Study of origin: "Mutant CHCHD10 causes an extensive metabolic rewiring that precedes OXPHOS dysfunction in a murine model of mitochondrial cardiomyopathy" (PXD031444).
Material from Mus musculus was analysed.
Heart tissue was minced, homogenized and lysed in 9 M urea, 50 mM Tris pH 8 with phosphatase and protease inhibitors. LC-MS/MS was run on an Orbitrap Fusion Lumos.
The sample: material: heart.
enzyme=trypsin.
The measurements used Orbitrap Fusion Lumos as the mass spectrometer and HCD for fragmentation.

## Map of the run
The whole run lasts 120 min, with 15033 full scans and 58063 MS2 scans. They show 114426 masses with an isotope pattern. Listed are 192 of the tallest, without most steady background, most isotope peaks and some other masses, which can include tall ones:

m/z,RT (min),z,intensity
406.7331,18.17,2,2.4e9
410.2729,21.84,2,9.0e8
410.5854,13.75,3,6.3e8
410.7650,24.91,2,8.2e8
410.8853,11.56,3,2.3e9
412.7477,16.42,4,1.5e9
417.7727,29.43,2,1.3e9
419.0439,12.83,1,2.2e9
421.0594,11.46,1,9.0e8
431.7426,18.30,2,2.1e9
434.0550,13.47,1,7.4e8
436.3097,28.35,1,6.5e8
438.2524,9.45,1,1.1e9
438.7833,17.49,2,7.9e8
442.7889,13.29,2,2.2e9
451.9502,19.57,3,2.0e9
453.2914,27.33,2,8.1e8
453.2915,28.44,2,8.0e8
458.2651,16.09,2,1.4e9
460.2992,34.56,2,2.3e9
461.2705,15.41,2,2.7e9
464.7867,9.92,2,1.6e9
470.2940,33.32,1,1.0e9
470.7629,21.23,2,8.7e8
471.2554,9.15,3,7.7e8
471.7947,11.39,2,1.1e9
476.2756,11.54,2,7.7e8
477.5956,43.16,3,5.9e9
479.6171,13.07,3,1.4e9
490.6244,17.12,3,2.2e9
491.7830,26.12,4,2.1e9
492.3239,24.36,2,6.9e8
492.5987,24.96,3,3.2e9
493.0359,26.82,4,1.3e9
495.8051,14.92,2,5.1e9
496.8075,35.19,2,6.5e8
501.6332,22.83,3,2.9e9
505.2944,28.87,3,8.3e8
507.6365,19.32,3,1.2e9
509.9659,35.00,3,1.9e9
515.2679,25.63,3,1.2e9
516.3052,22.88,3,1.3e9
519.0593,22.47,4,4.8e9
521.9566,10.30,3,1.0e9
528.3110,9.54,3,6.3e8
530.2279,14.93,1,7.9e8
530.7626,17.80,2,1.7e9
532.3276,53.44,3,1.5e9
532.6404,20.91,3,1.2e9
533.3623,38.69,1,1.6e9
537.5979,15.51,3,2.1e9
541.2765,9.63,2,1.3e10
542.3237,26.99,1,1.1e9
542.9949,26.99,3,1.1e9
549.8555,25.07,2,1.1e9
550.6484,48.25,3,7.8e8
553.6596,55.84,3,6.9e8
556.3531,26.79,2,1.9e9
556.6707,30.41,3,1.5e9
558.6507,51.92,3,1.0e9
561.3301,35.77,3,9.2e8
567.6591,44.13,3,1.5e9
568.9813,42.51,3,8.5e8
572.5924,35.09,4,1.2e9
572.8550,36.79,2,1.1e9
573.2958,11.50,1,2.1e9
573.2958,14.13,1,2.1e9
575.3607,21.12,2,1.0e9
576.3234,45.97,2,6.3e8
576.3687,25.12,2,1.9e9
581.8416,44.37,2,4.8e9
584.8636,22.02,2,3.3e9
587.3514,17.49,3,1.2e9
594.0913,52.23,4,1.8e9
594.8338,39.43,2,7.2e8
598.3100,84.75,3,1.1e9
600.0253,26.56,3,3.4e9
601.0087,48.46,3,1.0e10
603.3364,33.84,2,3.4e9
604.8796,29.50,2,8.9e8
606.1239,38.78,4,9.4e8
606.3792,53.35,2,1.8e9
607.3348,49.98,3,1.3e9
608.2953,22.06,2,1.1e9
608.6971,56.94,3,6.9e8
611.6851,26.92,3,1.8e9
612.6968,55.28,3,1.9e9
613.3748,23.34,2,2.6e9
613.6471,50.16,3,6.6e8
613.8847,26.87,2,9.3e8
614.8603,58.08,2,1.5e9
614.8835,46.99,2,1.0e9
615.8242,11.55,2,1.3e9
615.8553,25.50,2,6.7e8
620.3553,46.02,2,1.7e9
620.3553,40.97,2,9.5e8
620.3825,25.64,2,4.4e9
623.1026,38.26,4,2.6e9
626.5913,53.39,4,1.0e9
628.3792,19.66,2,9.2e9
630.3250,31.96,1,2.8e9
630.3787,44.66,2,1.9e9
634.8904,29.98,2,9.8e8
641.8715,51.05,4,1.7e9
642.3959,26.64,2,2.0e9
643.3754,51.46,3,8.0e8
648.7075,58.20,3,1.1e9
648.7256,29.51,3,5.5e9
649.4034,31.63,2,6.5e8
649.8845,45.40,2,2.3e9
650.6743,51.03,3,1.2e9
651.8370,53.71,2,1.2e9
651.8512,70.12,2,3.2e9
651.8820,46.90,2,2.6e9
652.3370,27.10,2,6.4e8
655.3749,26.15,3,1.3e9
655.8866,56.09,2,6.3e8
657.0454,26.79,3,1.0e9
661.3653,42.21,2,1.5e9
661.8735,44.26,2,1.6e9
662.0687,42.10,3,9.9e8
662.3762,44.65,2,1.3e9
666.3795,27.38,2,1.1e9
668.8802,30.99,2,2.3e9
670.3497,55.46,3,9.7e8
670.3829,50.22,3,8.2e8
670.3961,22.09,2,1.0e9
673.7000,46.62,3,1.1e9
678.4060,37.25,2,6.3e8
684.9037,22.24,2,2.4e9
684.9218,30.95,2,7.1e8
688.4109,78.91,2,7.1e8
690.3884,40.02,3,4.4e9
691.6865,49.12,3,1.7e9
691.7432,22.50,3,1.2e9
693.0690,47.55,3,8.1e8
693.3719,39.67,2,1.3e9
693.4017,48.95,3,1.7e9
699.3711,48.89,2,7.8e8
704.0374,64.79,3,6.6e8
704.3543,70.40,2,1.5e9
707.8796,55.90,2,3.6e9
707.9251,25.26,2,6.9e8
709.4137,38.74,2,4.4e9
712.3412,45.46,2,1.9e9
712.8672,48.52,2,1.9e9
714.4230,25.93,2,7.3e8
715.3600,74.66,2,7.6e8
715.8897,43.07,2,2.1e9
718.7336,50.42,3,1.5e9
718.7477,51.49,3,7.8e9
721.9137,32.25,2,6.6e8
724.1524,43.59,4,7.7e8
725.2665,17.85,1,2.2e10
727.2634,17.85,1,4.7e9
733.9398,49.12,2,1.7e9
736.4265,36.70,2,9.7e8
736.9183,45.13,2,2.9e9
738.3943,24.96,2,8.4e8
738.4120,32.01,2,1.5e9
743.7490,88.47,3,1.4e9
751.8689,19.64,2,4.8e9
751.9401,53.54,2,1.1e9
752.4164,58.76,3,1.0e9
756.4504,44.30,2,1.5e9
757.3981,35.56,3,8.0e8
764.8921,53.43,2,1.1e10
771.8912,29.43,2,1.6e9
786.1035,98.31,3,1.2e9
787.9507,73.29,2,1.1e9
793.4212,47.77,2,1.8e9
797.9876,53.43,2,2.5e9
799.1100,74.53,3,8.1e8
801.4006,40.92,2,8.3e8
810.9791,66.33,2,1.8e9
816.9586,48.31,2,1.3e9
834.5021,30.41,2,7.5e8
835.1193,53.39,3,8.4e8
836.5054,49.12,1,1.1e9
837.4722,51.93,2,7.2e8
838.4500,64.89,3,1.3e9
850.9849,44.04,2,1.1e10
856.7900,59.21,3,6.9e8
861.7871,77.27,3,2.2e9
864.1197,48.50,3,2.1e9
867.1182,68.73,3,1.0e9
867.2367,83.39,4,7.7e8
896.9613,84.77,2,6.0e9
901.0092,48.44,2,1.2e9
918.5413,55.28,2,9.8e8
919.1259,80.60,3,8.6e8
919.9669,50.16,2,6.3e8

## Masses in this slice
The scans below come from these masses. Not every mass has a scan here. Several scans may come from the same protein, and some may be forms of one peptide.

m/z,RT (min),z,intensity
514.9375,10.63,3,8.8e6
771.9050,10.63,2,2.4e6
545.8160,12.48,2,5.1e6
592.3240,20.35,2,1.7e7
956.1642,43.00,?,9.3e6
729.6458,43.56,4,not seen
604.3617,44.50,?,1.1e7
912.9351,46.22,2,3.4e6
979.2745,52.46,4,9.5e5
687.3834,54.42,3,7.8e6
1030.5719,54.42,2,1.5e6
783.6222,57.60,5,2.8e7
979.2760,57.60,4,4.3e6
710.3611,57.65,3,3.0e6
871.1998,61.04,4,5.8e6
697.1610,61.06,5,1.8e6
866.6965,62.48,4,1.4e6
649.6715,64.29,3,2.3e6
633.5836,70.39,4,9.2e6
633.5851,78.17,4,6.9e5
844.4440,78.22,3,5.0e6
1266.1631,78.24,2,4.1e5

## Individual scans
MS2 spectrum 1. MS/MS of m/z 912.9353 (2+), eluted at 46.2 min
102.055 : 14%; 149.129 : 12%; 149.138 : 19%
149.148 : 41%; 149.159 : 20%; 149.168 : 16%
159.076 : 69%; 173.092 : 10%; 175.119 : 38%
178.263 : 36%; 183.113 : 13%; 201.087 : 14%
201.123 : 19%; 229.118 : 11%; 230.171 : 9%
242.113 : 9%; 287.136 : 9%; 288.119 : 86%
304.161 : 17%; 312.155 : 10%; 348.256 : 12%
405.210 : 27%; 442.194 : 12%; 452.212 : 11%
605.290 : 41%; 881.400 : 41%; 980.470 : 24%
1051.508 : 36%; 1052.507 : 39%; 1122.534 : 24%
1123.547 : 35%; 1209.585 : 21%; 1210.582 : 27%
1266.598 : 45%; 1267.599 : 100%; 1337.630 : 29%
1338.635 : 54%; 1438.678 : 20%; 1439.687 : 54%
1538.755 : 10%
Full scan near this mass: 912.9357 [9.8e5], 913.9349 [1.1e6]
Likeliest peptide: SAEVTAGSAAVFEAETER (confident, 99%)
Annotation: y1 (175.12), y2 (304.16), y3 (405.21), y5 (605.29), y7 (881.40), y8 (980.47), y9 (1051.51), y10 (1122.53), y11 (1209.59), y12 (1266.60), y13 (1337.63), y14 (1438.68), b2 (159.08), b3 (288.12), y2-NH3 (287.14), int TA (173.09), int VT-H2O (183.11), int AE (201.09), int VT (201.12), int EV (229.12), Imm-E (102.06), y9 isotope (1052.51), y11 isotope (1210.58)

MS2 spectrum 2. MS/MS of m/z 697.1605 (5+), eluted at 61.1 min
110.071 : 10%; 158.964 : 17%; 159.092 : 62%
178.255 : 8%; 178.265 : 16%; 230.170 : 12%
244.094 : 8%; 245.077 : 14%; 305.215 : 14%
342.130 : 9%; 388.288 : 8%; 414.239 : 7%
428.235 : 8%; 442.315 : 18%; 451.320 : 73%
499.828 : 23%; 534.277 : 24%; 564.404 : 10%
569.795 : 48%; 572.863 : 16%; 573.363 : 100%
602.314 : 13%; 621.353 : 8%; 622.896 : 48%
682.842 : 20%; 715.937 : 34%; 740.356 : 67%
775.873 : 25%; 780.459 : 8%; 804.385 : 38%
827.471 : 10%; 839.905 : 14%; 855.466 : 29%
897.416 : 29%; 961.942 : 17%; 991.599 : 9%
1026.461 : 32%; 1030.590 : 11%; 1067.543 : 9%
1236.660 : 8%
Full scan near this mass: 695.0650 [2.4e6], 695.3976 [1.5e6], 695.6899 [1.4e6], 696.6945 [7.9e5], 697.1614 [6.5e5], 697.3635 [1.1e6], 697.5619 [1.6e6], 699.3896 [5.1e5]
Likeliest peptide: (tmtpro)-ASTGPHPDAPEDAGADEEWVFDK(tmtpro)K(tmtpro) (confident, 99%)
Annotation: y1 (451.32), y2++ (442.32), y3++ (499.83), y4++ (573.36), y5++ (622.90), y6++ (715.94), y7++ (780.46), b4 (621.35), b6 (855.47), b6++ (428.24), b8 (1067.54), b8++ (534.28), b9++ (569.80), b11++ (682.84), b12++ (740.36), b13++ (775.87), b14++ (804.39), b15++ (839.91), b16++ (897.42), b17++ (961.94), b18++ (1026.46), a6 (827.47), int DAG (244.09), int ED (245.08), int PED (342.13), Imm-H (110.07), Imm-W (159.09), whole tag (305.22)

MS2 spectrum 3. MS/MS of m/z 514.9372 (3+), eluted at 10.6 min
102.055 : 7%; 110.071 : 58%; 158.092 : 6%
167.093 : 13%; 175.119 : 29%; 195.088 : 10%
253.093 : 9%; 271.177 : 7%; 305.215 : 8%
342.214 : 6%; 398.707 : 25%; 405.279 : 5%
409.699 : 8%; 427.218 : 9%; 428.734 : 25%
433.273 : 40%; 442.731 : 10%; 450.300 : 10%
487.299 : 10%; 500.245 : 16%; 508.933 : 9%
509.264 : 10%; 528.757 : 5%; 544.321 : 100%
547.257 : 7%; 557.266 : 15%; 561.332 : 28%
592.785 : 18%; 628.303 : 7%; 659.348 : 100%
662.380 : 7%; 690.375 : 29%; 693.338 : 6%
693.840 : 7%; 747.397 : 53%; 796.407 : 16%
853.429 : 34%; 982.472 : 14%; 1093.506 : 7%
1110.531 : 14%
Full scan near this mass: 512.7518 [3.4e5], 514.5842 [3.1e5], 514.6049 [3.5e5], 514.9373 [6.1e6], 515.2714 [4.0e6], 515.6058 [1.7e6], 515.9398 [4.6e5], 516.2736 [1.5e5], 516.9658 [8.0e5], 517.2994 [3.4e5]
Likeliest peptide: (tmtpro)-QQEGHDGGAALR (confident, 99%)
Annotation: y1 (175.12), y5 (487.30), y6 (544.32), y7 (659.35), y8 (796.41), y8++ (398.71), y9 (853.43), y9++ (427.22), y10 (982.47), y11 (1110.53), b1 (433.27), b2 (561.33), b3 (690.38), b4 (747.40), b5++ (442.73), b6++ (500.25), b7++ (528.76), b8++ (557.27), b9++ (592.79), b10++ (628.30), y1-NH3 (158.09), y2-NH3 (271.18), y3-NH3 (342.21), y11-NH3 (1093.51), y11-NH3++ (547.26), a1 (405.28), a3 (662.38), parent-H2O+++ (508.93), parent-NH3+++ (509.26), int GH-CO (167.09), int GH (195.09), int HD (253.09), Imm-E (102.06), Imm-H (110.07), whole tag (305.22)

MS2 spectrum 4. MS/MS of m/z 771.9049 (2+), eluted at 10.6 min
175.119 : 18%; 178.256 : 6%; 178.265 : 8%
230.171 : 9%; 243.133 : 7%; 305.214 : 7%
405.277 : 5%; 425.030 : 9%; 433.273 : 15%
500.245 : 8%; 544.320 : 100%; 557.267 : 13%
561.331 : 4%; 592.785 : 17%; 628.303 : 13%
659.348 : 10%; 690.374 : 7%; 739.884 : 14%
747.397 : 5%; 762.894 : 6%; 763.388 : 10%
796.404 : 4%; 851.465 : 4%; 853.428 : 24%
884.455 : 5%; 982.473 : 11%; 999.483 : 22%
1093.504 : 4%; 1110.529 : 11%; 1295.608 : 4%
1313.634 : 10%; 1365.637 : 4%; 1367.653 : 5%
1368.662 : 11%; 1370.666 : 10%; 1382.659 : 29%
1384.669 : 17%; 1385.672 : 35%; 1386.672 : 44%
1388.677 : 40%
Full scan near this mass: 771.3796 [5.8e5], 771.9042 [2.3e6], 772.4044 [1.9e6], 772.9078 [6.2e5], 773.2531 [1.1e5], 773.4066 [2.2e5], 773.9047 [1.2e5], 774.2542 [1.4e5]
The same neutral mass as scan 3, in a different charge state and at about the same time. Recurring here: that scan's b10++, y1, y6, y7, y8, y9, y10 and y11.
Likeliest peptide: (tmtpro)-QQEGHDGGAALR (confident, 99%)
Annotation: y1 (175.12), y6 (544.32), y7 (659.35), y8 (796.40), y9 (853.43), y10 (982.47), y11 (1110.53), b1 (433.27), b2 (561.33), b3 (690.37), b4 (747.40), b5 (884.46), b6 (999.48), b6++ (500.25), b8++ (557.27), b9++ (592.79), b10++ (628.30), y11-NH3 (1093.50), a1 (405.28), parent-H2O++ (762.89), parent-NH3++ (763.39), whole tag (305.21)

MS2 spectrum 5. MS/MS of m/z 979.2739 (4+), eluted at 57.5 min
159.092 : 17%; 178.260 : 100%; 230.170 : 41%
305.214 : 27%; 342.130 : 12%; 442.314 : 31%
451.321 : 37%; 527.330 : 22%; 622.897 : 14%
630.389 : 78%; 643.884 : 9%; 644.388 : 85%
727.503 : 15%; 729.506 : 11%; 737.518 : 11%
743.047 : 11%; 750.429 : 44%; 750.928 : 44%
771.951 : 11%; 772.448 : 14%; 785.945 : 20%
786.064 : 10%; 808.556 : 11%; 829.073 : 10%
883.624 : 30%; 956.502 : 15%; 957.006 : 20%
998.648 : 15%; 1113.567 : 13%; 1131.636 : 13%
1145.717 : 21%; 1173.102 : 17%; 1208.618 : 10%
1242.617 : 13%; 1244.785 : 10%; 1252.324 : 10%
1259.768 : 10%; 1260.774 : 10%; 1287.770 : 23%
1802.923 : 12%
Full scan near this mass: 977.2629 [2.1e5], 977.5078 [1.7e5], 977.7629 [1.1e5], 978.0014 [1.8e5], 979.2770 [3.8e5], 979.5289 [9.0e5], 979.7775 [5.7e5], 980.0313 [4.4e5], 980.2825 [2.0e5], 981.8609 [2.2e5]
Against scan 2, this peptide measures about 432.30 Da heavier. Recurring here: that scan's y1, y2++ and y5++. Moved by the same mass, divided by the ion's charge: scan 2's b6 to 1287.77 (b7 here), b6++ to 644.39 (b7++ here), b8++ to 750.43 (b9++ here), b9++ to 785.95 (b10++ here), b12++ to 956.50 (b13++ here).
Likeliest peptide: (tmtpro)-K(tmtpro)ASTGPHPDAPEDAGADEEWVFDK(tmtpro)K(tmtpro) (confident, 99%)
Annotation: y1 (451.32), y2 (883.62), y2++ (442.31), y3 (998.65), y4 (1145.72), y5 (1244.79), y5++ (622.90), b1 (737.52), b2 (808.56), b5++ (527.33), b7 (1287.77), b7++ (644.39), b9++ (750.43), b10++ (785.95), b13++ (956.50), b17++ (1113.57), b19++ (1242.62), y7-NH3++ (771.95), a7 (1259.77), int PED (342.13), Imm-W (159.09), whole tag (305.21), b9++ isotope (750.93), y7-NH3++ isotope (772.45), b13++ isotope (957.01), a7 isotope (1260.77)

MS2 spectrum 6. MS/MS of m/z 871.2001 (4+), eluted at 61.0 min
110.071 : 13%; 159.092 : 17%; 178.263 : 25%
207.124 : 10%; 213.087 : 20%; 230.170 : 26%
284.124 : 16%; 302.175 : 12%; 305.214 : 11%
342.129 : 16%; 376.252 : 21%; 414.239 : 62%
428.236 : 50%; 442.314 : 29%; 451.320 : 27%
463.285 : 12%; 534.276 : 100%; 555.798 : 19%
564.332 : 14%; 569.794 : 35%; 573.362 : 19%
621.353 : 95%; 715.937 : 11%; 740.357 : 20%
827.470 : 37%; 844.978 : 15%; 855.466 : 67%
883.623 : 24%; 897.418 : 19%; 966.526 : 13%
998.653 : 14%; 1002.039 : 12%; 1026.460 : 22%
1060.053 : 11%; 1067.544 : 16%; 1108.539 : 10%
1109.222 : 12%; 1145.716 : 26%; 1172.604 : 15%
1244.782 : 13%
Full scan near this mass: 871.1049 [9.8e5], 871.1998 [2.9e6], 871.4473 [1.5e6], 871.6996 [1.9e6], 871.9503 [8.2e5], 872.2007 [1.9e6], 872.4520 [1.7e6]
Same neutral mass as scan 2, at another charge and at about the same time. Recurring here: scan 2's b9++, b12++, b16++, b18++, y1, y2++, y4++ and y6++.
Likeliest peptide: (tmtpro)-ASTGPHPDAPEDAGADEEWVFDK(tmtpro)K(tmtpro) (confident, 99%)
Annotation: y1 (451.32), y2 (883.62), y2++ (442.31), y3 (998.65), y4 (1145.72), y4++ (573.36), y5 (1244.78), y6++ (715.94), y8++ (844.98), y11++ (966.53), y12++ (1002.04), y15++ (1172.60), b1 (376.25), b2 (463.29), b3 (564.33), b4 (621.35), b6 (855.47), b6++ (428.24), b8 (1067.54), b8++ (534.28), b9++ (569.79), b12++ (740.36), b16++ (897.42), b18++ (1026.46), a6 (827.47), int PD (213.09), int PDA (284.12), int PED (342.13), Imm-H (110.07), Imm-W (159.09), whole tag (305.21)

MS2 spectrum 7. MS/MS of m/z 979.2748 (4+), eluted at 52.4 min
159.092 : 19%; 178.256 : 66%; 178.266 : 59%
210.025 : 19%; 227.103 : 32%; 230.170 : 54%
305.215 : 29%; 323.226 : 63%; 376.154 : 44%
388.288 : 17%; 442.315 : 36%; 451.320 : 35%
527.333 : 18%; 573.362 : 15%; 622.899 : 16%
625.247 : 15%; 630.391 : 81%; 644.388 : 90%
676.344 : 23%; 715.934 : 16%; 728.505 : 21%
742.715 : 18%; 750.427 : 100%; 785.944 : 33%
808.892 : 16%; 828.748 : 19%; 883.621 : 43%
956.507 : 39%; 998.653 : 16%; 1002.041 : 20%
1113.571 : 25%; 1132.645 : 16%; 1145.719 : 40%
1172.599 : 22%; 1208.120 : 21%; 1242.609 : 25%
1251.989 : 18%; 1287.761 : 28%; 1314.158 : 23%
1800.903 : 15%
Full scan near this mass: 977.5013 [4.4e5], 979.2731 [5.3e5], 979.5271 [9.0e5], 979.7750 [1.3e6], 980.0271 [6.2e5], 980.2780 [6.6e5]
Same precursor as scan 5, but 5 min earlier. The peaks in common include scan 5's b17++, b19++, y1, y2, y2++, y3, y4 and y5++.
Likeliest peptide: (tmtpro)-K(tmtpro)ASTGPHPDAPEDAGADEEWVFDK(tmtpro)K(tmtpro) (confident, 99%)
Annotation: y1 (451.32), y2 (883.62), y2++ (442.32), y3 (998.65), y4 (1145.72), y4++ (573.36), y5++ (622.90), y6++ (715.93), y12++ (1002.04), y15++ (1172.60), y16++ (1208.12), y18++ (1314.16), b5++ (527.33), b7 (1287.76), b7++ (644.39), b9++ (750.43), b10++ (785.94), b13++ (956.51), b17++ (1113.57), b17+++ (742.72), b19++ (1242.61), b19+++ (828.75), int PE (227.10), int PDAPED (625.25), Imm-W (159.09), whole tag (305.22)

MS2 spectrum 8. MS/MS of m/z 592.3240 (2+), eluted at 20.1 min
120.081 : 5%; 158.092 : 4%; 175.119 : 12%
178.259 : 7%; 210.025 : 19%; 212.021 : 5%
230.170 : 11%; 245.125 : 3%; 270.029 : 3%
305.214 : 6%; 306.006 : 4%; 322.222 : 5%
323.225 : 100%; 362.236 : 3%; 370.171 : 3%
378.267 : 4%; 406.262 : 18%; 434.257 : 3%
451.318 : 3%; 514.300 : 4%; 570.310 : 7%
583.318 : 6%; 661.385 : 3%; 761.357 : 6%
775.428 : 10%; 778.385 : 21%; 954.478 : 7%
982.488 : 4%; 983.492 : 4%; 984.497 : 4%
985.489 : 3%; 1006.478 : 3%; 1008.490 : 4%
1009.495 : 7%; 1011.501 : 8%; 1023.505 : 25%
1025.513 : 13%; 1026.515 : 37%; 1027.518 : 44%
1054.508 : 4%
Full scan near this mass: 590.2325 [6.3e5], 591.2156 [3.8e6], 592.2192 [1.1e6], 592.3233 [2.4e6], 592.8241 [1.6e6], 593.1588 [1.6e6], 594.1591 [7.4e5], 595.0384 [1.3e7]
Likeliest peptide: (tmtpro)-TPTGNFSR (confident, 99%)
Annotation: y1 (175.12), y7 (778.39), b1 (406.26), b4 (661.39), b5 (775.43), y1-NH3 (158.09), y2-NH3 (245.13), y7-NH3 (761.36), a1 (378.27), parent-H2O++ (583.32), int PTGN (370.17), Imm-F (120.08), whole tag (305.21)

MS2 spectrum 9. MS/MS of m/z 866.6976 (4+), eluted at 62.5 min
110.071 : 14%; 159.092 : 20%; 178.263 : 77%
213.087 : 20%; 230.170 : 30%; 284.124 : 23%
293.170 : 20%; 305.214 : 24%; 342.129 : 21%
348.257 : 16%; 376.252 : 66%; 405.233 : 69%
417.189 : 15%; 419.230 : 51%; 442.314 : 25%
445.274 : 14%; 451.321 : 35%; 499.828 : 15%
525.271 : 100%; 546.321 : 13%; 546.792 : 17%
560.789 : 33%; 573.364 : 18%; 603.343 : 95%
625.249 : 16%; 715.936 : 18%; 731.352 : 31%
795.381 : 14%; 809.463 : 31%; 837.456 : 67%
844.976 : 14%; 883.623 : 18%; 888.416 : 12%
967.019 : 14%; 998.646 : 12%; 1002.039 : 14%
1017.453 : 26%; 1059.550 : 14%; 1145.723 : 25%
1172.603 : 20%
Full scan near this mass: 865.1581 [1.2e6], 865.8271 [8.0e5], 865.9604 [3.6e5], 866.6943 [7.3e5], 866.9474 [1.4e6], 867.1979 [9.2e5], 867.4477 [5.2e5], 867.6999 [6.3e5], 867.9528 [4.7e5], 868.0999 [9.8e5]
Compared with scan 2, this peptide measures about 18.00 Da lighter. The peaks in common include scan 2's y1, y2++, y3++, y4++ and y6++. Shifted by that mass, divided by the ion's charge: scan 2's b4 to 603.34, b6 to 837.46, b6++ to 419.23, b8++ to 525.27, b9++ to 560.79.
Likeliest peptide: (tmtpro)-AS(-h2o)TGPHPDAPEDAGADEEWVFDK(tmtpro)K(tmtpro) (leaning, 75%); or (tmtpro)-AST(-h2o)GPHPDAPEDAGADEEWVFDK(tmtpro)K(tmtpro) (doubtful, 15%)
Annotation for the leading candidate: y1 (451.32), y2 (883.62), y2++ (442.31), y3 (998.65), y3++ (499.83), y4 (1145.72), y4++ (573.36), y6++ (715.94), y8++ (844.98), y12++ (1002.04), y13++ (1059.55), y15++ (1172.60), b1 (376.25), b2 (445.27), b3 (546.32), b4 (603.34), b6 (837.46), b6++ (419.23), b8++ (525.27), b9++ (560.79), b12++ (731.35), b14++ (795.38), b16++ (888.42), b18++ (1017.45), a1 (348.26), a6 (809.46), int PD (213.09), int PDA (284.12), int PED (342.13), int PDAPED (625.25), Imm-H (110.07), Imm-W (159.09), whole tag (305.21)

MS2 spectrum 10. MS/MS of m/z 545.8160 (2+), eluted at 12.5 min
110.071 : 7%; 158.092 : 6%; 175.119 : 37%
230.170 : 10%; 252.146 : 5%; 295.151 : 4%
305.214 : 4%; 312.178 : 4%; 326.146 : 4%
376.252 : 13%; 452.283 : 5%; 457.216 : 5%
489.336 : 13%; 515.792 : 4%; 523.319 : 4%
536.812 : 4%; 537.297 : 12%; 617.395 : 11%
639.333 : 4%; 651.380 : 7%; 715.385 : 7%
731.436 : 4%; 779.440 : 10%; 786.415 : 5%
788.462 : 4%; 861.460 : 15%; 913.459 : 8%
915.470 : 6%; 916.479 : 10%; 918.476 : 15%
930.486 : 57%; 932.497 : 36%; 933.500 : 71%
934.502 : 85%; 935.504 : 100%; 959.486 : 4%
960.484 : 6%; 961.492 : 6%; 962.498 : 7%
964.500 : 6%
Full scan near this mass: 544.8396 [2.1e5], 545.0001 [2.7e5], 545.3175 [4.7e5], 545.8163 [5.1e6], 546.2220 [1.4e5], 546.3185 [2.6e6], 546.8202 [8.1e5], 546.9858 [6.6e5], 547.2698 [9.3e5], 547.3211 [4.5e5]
Likeliest peptide: (tmtpro)-ALQNGQR (fairly confident, 90%)
Annotation: y1 (175.12), y6 (715.39), b1 (376.25), b2 (489.34), b3 (617.40), b4 (731.44), b5 (788.46), y1-NH3 (158.09), y4-NH3 (457.22), parent-H2O++ (536.81), whole tag (305.21)

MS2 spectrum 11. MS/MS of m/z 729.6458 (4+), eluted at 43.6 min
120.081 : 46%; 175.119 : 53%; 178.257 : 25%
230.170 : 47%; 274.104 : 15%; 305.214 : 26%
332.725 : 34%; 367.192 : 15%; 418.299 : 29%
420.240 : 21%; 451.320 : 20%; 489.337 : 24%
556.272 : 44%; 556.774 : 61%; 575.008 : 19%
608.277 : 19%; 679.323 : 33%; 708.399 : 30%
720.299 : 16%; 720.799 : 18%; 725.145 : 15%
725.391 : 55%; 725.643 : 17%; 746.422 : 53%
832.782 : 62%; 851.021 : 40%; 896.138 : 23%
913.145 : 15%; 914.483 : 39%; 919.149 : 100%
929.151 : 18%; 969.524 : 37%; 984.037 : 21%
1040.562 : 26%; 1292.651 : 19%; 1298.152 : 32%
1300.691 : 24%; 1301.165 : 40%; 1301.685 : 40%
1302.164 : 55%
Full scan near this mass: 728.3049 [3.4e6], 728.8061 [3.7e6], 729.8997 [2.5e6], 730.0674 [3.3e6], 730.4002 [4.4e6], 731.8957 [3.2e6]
Likeliest peptide: (tmtpro)-DGSDITANDK(tmtpro)YGLAAEGK(tmtpro)R with a sodium ion in place of a proton (+21.982 Da) (unlocalised) (doubtful, 30%); or none of these (leaning, 70%)
Annotation: y1 (175.12), y3++ (332.73), y10++ (851.02), y15+++ (746.42), y18+++ (832.78), b1 (420.24), b4 (679.32), b18+++ (914.48), parent-H2O++++ (725.15), parent-NH3++++ (725.39), whole tag (305.21), parent-NH3++++ isotope (725.64)

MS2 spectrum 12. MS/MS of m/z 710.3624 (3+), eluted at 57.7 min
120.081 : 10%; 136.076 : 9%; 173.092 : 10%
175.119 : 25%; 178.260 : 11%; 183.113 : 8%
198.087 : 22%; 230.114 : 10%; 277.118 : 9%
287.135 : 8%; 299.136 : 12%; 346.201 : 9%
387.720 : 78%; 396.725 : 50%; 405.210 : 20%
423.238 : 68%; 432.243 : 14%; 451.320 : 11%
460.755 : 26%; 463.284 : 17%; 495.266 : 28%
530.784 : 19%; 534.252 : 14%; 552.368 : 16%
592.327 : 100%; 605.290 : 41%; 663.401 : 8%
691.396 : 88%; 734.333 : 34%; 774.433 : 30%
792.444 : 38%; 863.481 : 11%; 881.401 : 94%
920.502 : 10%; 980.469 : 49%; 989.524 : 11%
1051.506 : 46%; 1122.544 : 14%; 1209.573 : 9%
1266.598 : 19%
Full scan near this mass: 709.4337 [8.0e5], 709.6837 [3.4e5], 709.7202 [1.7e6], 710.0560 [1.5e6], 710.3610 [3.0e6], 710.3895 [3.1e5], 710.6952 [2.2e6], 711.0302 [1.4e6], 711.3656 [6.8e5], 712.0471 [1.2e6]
Compared with scan 1, this peptide measures about 304.21 Da heavier. Shared peaks include that scan's y3, y5, y7, y8, y9, y10, y11 and y12. Shifted by that mass: that scan's b2 to 463.28, b3 to 592.33.
Likeliest peptide: (tmtpro)-SAEVTAGSAAVFEAETER (confident, 99%)
Annotation: y1 (175.12), y3 (405.21), y4 (534.25), y5 (605.29), y6 (734.33), y7 (881.40), y8 (980.47), y9 (1051.51), y10 (1122.54), y11 (1209.57), y12 (1266.60), b2 (463.28), b3 (592.33), b4 (691.40), b5 (792.44), b6 (863.48), b7 (920.50), y2-NH3 (287.14), b5-H2O (774.43), b8-H2O (989.52), a4 (663.40), int TA (173.09), int TAG (230.11), int FE (277.12), Imm-F (120.08)

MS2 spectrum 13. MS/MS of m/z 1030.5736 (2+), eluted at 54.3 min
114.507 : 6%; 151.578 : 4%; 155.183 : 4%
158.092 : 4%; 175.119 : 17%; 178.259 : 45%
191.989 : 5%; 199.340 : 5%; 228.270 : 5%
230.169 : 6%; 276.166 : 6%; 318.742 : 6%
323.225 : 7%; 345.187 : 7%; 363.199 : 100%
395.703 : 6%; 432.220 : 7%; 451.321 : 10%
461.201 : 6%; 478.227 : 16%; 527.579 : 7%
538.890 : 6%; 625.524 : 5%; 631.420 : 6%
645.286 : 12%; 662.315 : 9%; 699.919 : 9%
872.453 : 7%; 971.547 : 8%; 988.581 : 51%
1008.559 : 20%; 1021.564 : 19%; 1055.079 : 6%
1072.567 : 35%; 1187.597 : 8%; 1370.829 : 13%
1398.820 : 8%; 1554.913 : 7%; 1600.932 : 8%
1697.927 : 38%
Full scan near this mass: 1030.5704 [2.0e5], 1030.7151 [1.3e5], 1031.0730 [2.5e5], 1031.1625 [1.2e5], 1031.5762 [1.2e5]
Likeliest peptide: (tmtpro)-IGRIEDVTPIPSDSTR (confident, 99%)
Annotation: y1 (175.12), y2 (276.17), y3 (363.20), y4 (478.23), y6 (662.32), y8 (872.45), y10 (1072.57), y11 (1187.60), b3 (631.42), b6 (988.58), b10 (1398.82), b10++ (699.92), b13 (1697.93), y1-NH3 (158.09), y3-H2O (345.19), y4-NH3 (461.20), y6-NH3 (645.29), b6-NH3 (971.55), a10 (1370.83), parent-H2O++ (1021.56)

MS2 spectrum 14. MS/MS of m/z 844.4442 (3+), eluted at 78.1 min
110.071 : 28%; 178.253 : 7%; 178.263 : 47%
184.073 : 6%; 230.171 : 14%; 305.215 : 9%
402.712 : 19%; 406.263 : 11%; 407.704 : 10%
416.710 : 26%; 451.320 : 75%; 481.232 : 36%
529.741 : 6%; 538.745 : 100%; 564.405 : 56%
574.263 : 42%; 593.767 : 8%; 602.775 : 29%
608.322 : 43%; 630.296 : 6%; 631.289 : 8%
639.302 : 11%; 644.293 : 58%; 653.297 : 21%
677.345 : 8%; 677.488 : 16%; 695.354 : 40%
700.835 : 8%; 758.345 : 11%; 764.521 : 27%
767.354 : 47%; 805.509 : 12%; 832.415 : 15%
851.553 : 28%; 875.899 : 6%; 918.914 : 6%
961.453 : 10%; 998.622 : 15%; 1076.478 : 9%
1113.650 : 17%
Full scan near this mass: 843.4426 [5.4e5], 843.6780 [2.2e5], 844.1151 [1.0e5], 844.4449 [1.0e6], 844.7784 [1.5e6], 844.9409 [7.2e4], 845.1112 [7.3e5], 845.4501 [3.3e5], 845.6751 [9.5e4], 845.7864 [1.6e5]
Likeliest peptide: (tmtpro)-TSDSHEDAGTLDFSSLLK(tmtpro) (confident, 99%)
Annotation: y1 (451.32), y2 (564.41), y3 (677.49), y4 (764.52), y5 (851.55), y6 (998.62), y7 (1113.65), b1 (406.26), b3 (608.32), b4 (695.35), b5 (832.42), b5++ (416.71), b6 (961.45), b6++ (481.23), b7 (1076.48), b7++ (538.75), b8++ (574.26), b9++ (602.78), b10++ (653.30), b12++ (767.35), b4-H2O (677.35), b5-H2O++ (407.70), b7-H2O++ (529.74), b9-H2O++ (593.77), b10-H2O++ (644.29), b11-H2O++ (700.84), b12-H2O++ (758.35), b15-H2O++ (918.91), Imm-H (110.07), whole tag (305.22)

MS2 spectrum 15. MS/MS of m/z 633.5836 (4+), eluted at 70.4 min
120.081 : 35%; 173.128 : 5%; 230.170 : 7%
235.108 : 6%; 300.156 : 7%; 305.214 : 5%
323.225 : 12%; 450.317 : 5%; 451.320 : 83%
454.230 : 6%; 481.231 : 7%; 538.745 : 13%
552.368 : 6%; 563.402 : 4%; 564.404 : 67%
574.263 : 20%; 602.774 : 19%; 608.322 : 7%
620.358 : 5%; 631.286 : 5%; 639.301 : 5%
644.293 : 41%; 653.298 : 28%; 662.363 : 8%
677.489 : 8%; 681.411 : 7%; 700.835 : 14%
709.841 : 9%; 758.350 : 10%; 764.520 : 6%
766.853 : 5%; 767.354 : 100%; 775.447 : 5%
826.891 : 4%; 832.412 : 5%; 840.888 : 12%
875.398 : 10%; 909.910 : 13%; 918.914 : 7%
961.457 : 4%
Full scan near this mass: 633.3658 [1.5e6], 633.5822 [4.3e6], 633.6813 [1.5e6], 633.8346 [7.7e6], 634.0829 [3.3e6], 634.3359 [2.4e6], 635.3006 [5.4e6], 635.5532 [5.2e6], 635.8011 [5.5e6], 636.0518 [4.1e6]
The same neutral mass as scan 14, in a different charge state, but 8 min earlier. The peaks in common include scan 14's b8++, b9++, b10++, b12++, y1, y2, y3 and y4.
Likeliest peptide: (tmtpro)-TSDSHEDAGTLDFSSLLK(tmtpro) (confident, 99%)
Annotation: y1 (451.32), y2 (564.40), y3 (677.49), y4 (764.52), b3 (608.32), b5 (832.41), b6 (961.46), b6++ (481.23), b7++ (538.75), b8++ (574.26), b9++ (602.77), b10++ (653.30), b11++ (709.84), b12++ (767.35), b13++ (840.89), b10-H2O++ (644.29), b11-H2O++ (700.84), b12-H2O++ (758.35), b14-H2O++ (875.40), b15-H2O++ (918.91), int FS (235.11), Imm-F (120.08), whole tag (305.21)

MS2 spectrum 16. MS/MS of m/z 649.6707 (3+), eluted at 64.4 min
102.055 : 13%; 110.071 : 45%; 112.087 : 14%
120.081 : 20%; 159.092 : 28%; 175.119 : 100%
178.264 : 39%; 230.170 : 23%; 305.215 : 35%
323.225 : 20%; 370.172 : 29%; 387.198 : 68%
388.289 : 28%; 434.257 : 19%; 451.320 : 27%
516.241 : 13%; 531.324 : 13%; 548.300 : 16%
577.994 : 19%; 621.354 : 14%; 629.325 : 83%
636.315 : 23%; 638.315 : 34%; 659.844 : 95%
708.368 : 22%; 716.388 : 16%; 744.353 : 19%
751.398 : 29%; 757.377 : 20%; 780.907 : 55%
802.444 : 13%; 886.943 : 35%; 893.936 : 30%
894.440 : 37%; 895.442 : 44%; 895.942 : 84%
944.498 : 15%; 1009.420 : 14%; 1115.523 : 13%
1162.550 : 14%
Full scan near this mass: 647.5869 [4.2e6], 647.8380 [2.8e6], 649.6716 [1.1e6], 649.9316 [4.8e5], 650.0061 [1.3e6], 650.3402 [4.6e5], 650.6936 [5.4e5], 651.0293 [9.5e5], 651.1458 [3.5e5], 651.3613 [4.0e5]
Likeliest peptide: (tmtpro)-ELERELEDIEPDR (confident, 99%)
Annotation: y1 (175.12), y3 (387.20), y4 (516.24), y5 (629.33), y6 (744.35), y9 (1115.52), y10++ (636.32), y12++ (757.38), b1 (434.26), b8++ (659.84), b9++ (716.39), b10++ (780.91), b12++ (886.94), y3-NH3 (370.17), b5-NH3 (944.50), Imm-E (102.06), Imm-R-NH3 (112.09), whole tag (305.22)

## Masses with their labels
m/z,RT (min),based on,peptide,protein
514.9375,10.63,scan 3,(tmtpro)-QQEGHDGGAALR,Lmod2
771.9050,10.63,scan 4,(tmtpro)-QQEGHDGGAALR,Lmod2
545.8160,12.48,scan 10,(tmtpro)-ALQNGQR,Lmod2
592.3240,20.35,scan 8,(tmtpro)-TPTGNFSR,Lmod2
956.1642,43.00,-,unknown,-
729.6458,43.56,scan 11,"(tmtpro)-DGSDITANDK(tmtpro)YGLAAEGK(tmtpro)R and a sodium ion in place of a proton (+21.982 Da), position not fixed by the fragments (only a guess)","Mybpc3, if the peptide is right"
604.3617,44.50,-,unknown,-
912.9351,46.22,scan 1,SAEVTAGSAAVFEAETER,Mybpc3
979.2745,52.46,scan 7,(tmtpro)-K(tmtpro)ASTGPHPDAPEDAGADEEWVFDK(tmtpro)K(tmtpro),a variant or close relative of Mybpc3
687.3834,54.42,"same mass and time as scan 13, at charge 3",(tmtpro)-IGRIEDVTPIPSDSTR,Rps14
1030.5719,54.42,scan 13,(tmtpro)-IGRIEDVTPIPSDSTR,Rps14
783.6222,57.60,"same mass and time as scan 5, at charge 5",(tmtpro)-K(tmtpro)ASTGPHPDAPEDAGADEEWVFDK(tmtpro)K(tmtpro),a variant or close relative of Mybpc3
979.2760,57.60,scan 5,(tmtpro)-K(tmtpro)ASTGPHPDAPEDAGADEEWVFDK(tmtpro)K(tmtpro),a variant or close relative of Mybpc3
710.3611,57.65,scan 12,(tmtpro)-SAEVTAGSAAVFEAETER,Mybpc3
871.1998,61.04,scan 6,(tmtpro)-ASTGPHPDAPEDAGADEEWVFDK(tmtpro)K(tmtpro),a variant or close relative of Mybpc3
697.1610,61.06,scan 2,(tmtpro)-ASTGPHPDAPEDAGADEEWVFDK(tmtpro)K(tmtpro),a variant or close relative of Mybpc3
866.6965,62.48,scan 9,(tmtpro)-AS(-h2o)TGPHPDAPEDAGADEEWVFDK(tmtpro)K(tmtpro) (site uncertain),a variant or close relative of Mybpc3
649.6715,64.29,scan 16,(tmtpro)-ELERELEDIEPDR,Lmod2
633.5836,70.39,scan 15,(tmtpro)-TSDSHEDAGTLDFSSLLK(tmtpro),a variant or close relative of Mybpc3
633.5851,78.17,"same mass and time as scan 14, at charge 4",(tmtpro)-TSDSHEDAGTLDFSSLLK(tmtpro),a variant or close relative of Mybpc3
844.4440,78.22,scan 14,(tmtpro)-TSDSHEDAGTLDFSSLLK(tmtpro),a variant or close relative of Mybpc3
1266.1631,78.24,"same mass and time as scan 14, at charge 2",(tmtpro)-TSDSHEDAGTLDFSSLLK(tmtpro),a variant or close relative of Mybpc3

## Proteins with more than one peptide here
- Scans 1, 2, 5, 6, 7, 9, 12, 14 and 15: 4 peptides of Myosin-binding protein C, cardiac-type (Mybpc3, O70468) or of its close relatives. Scan 11 may belong here too.
- Scans 3, 4, 8, 10 and 16: 4 peptides of Leiomodin-2 (Lmod2, Q3UHZ5). These scans cover residues 32-44, 59-66, 372-383 and 475-481 of its 550 residues.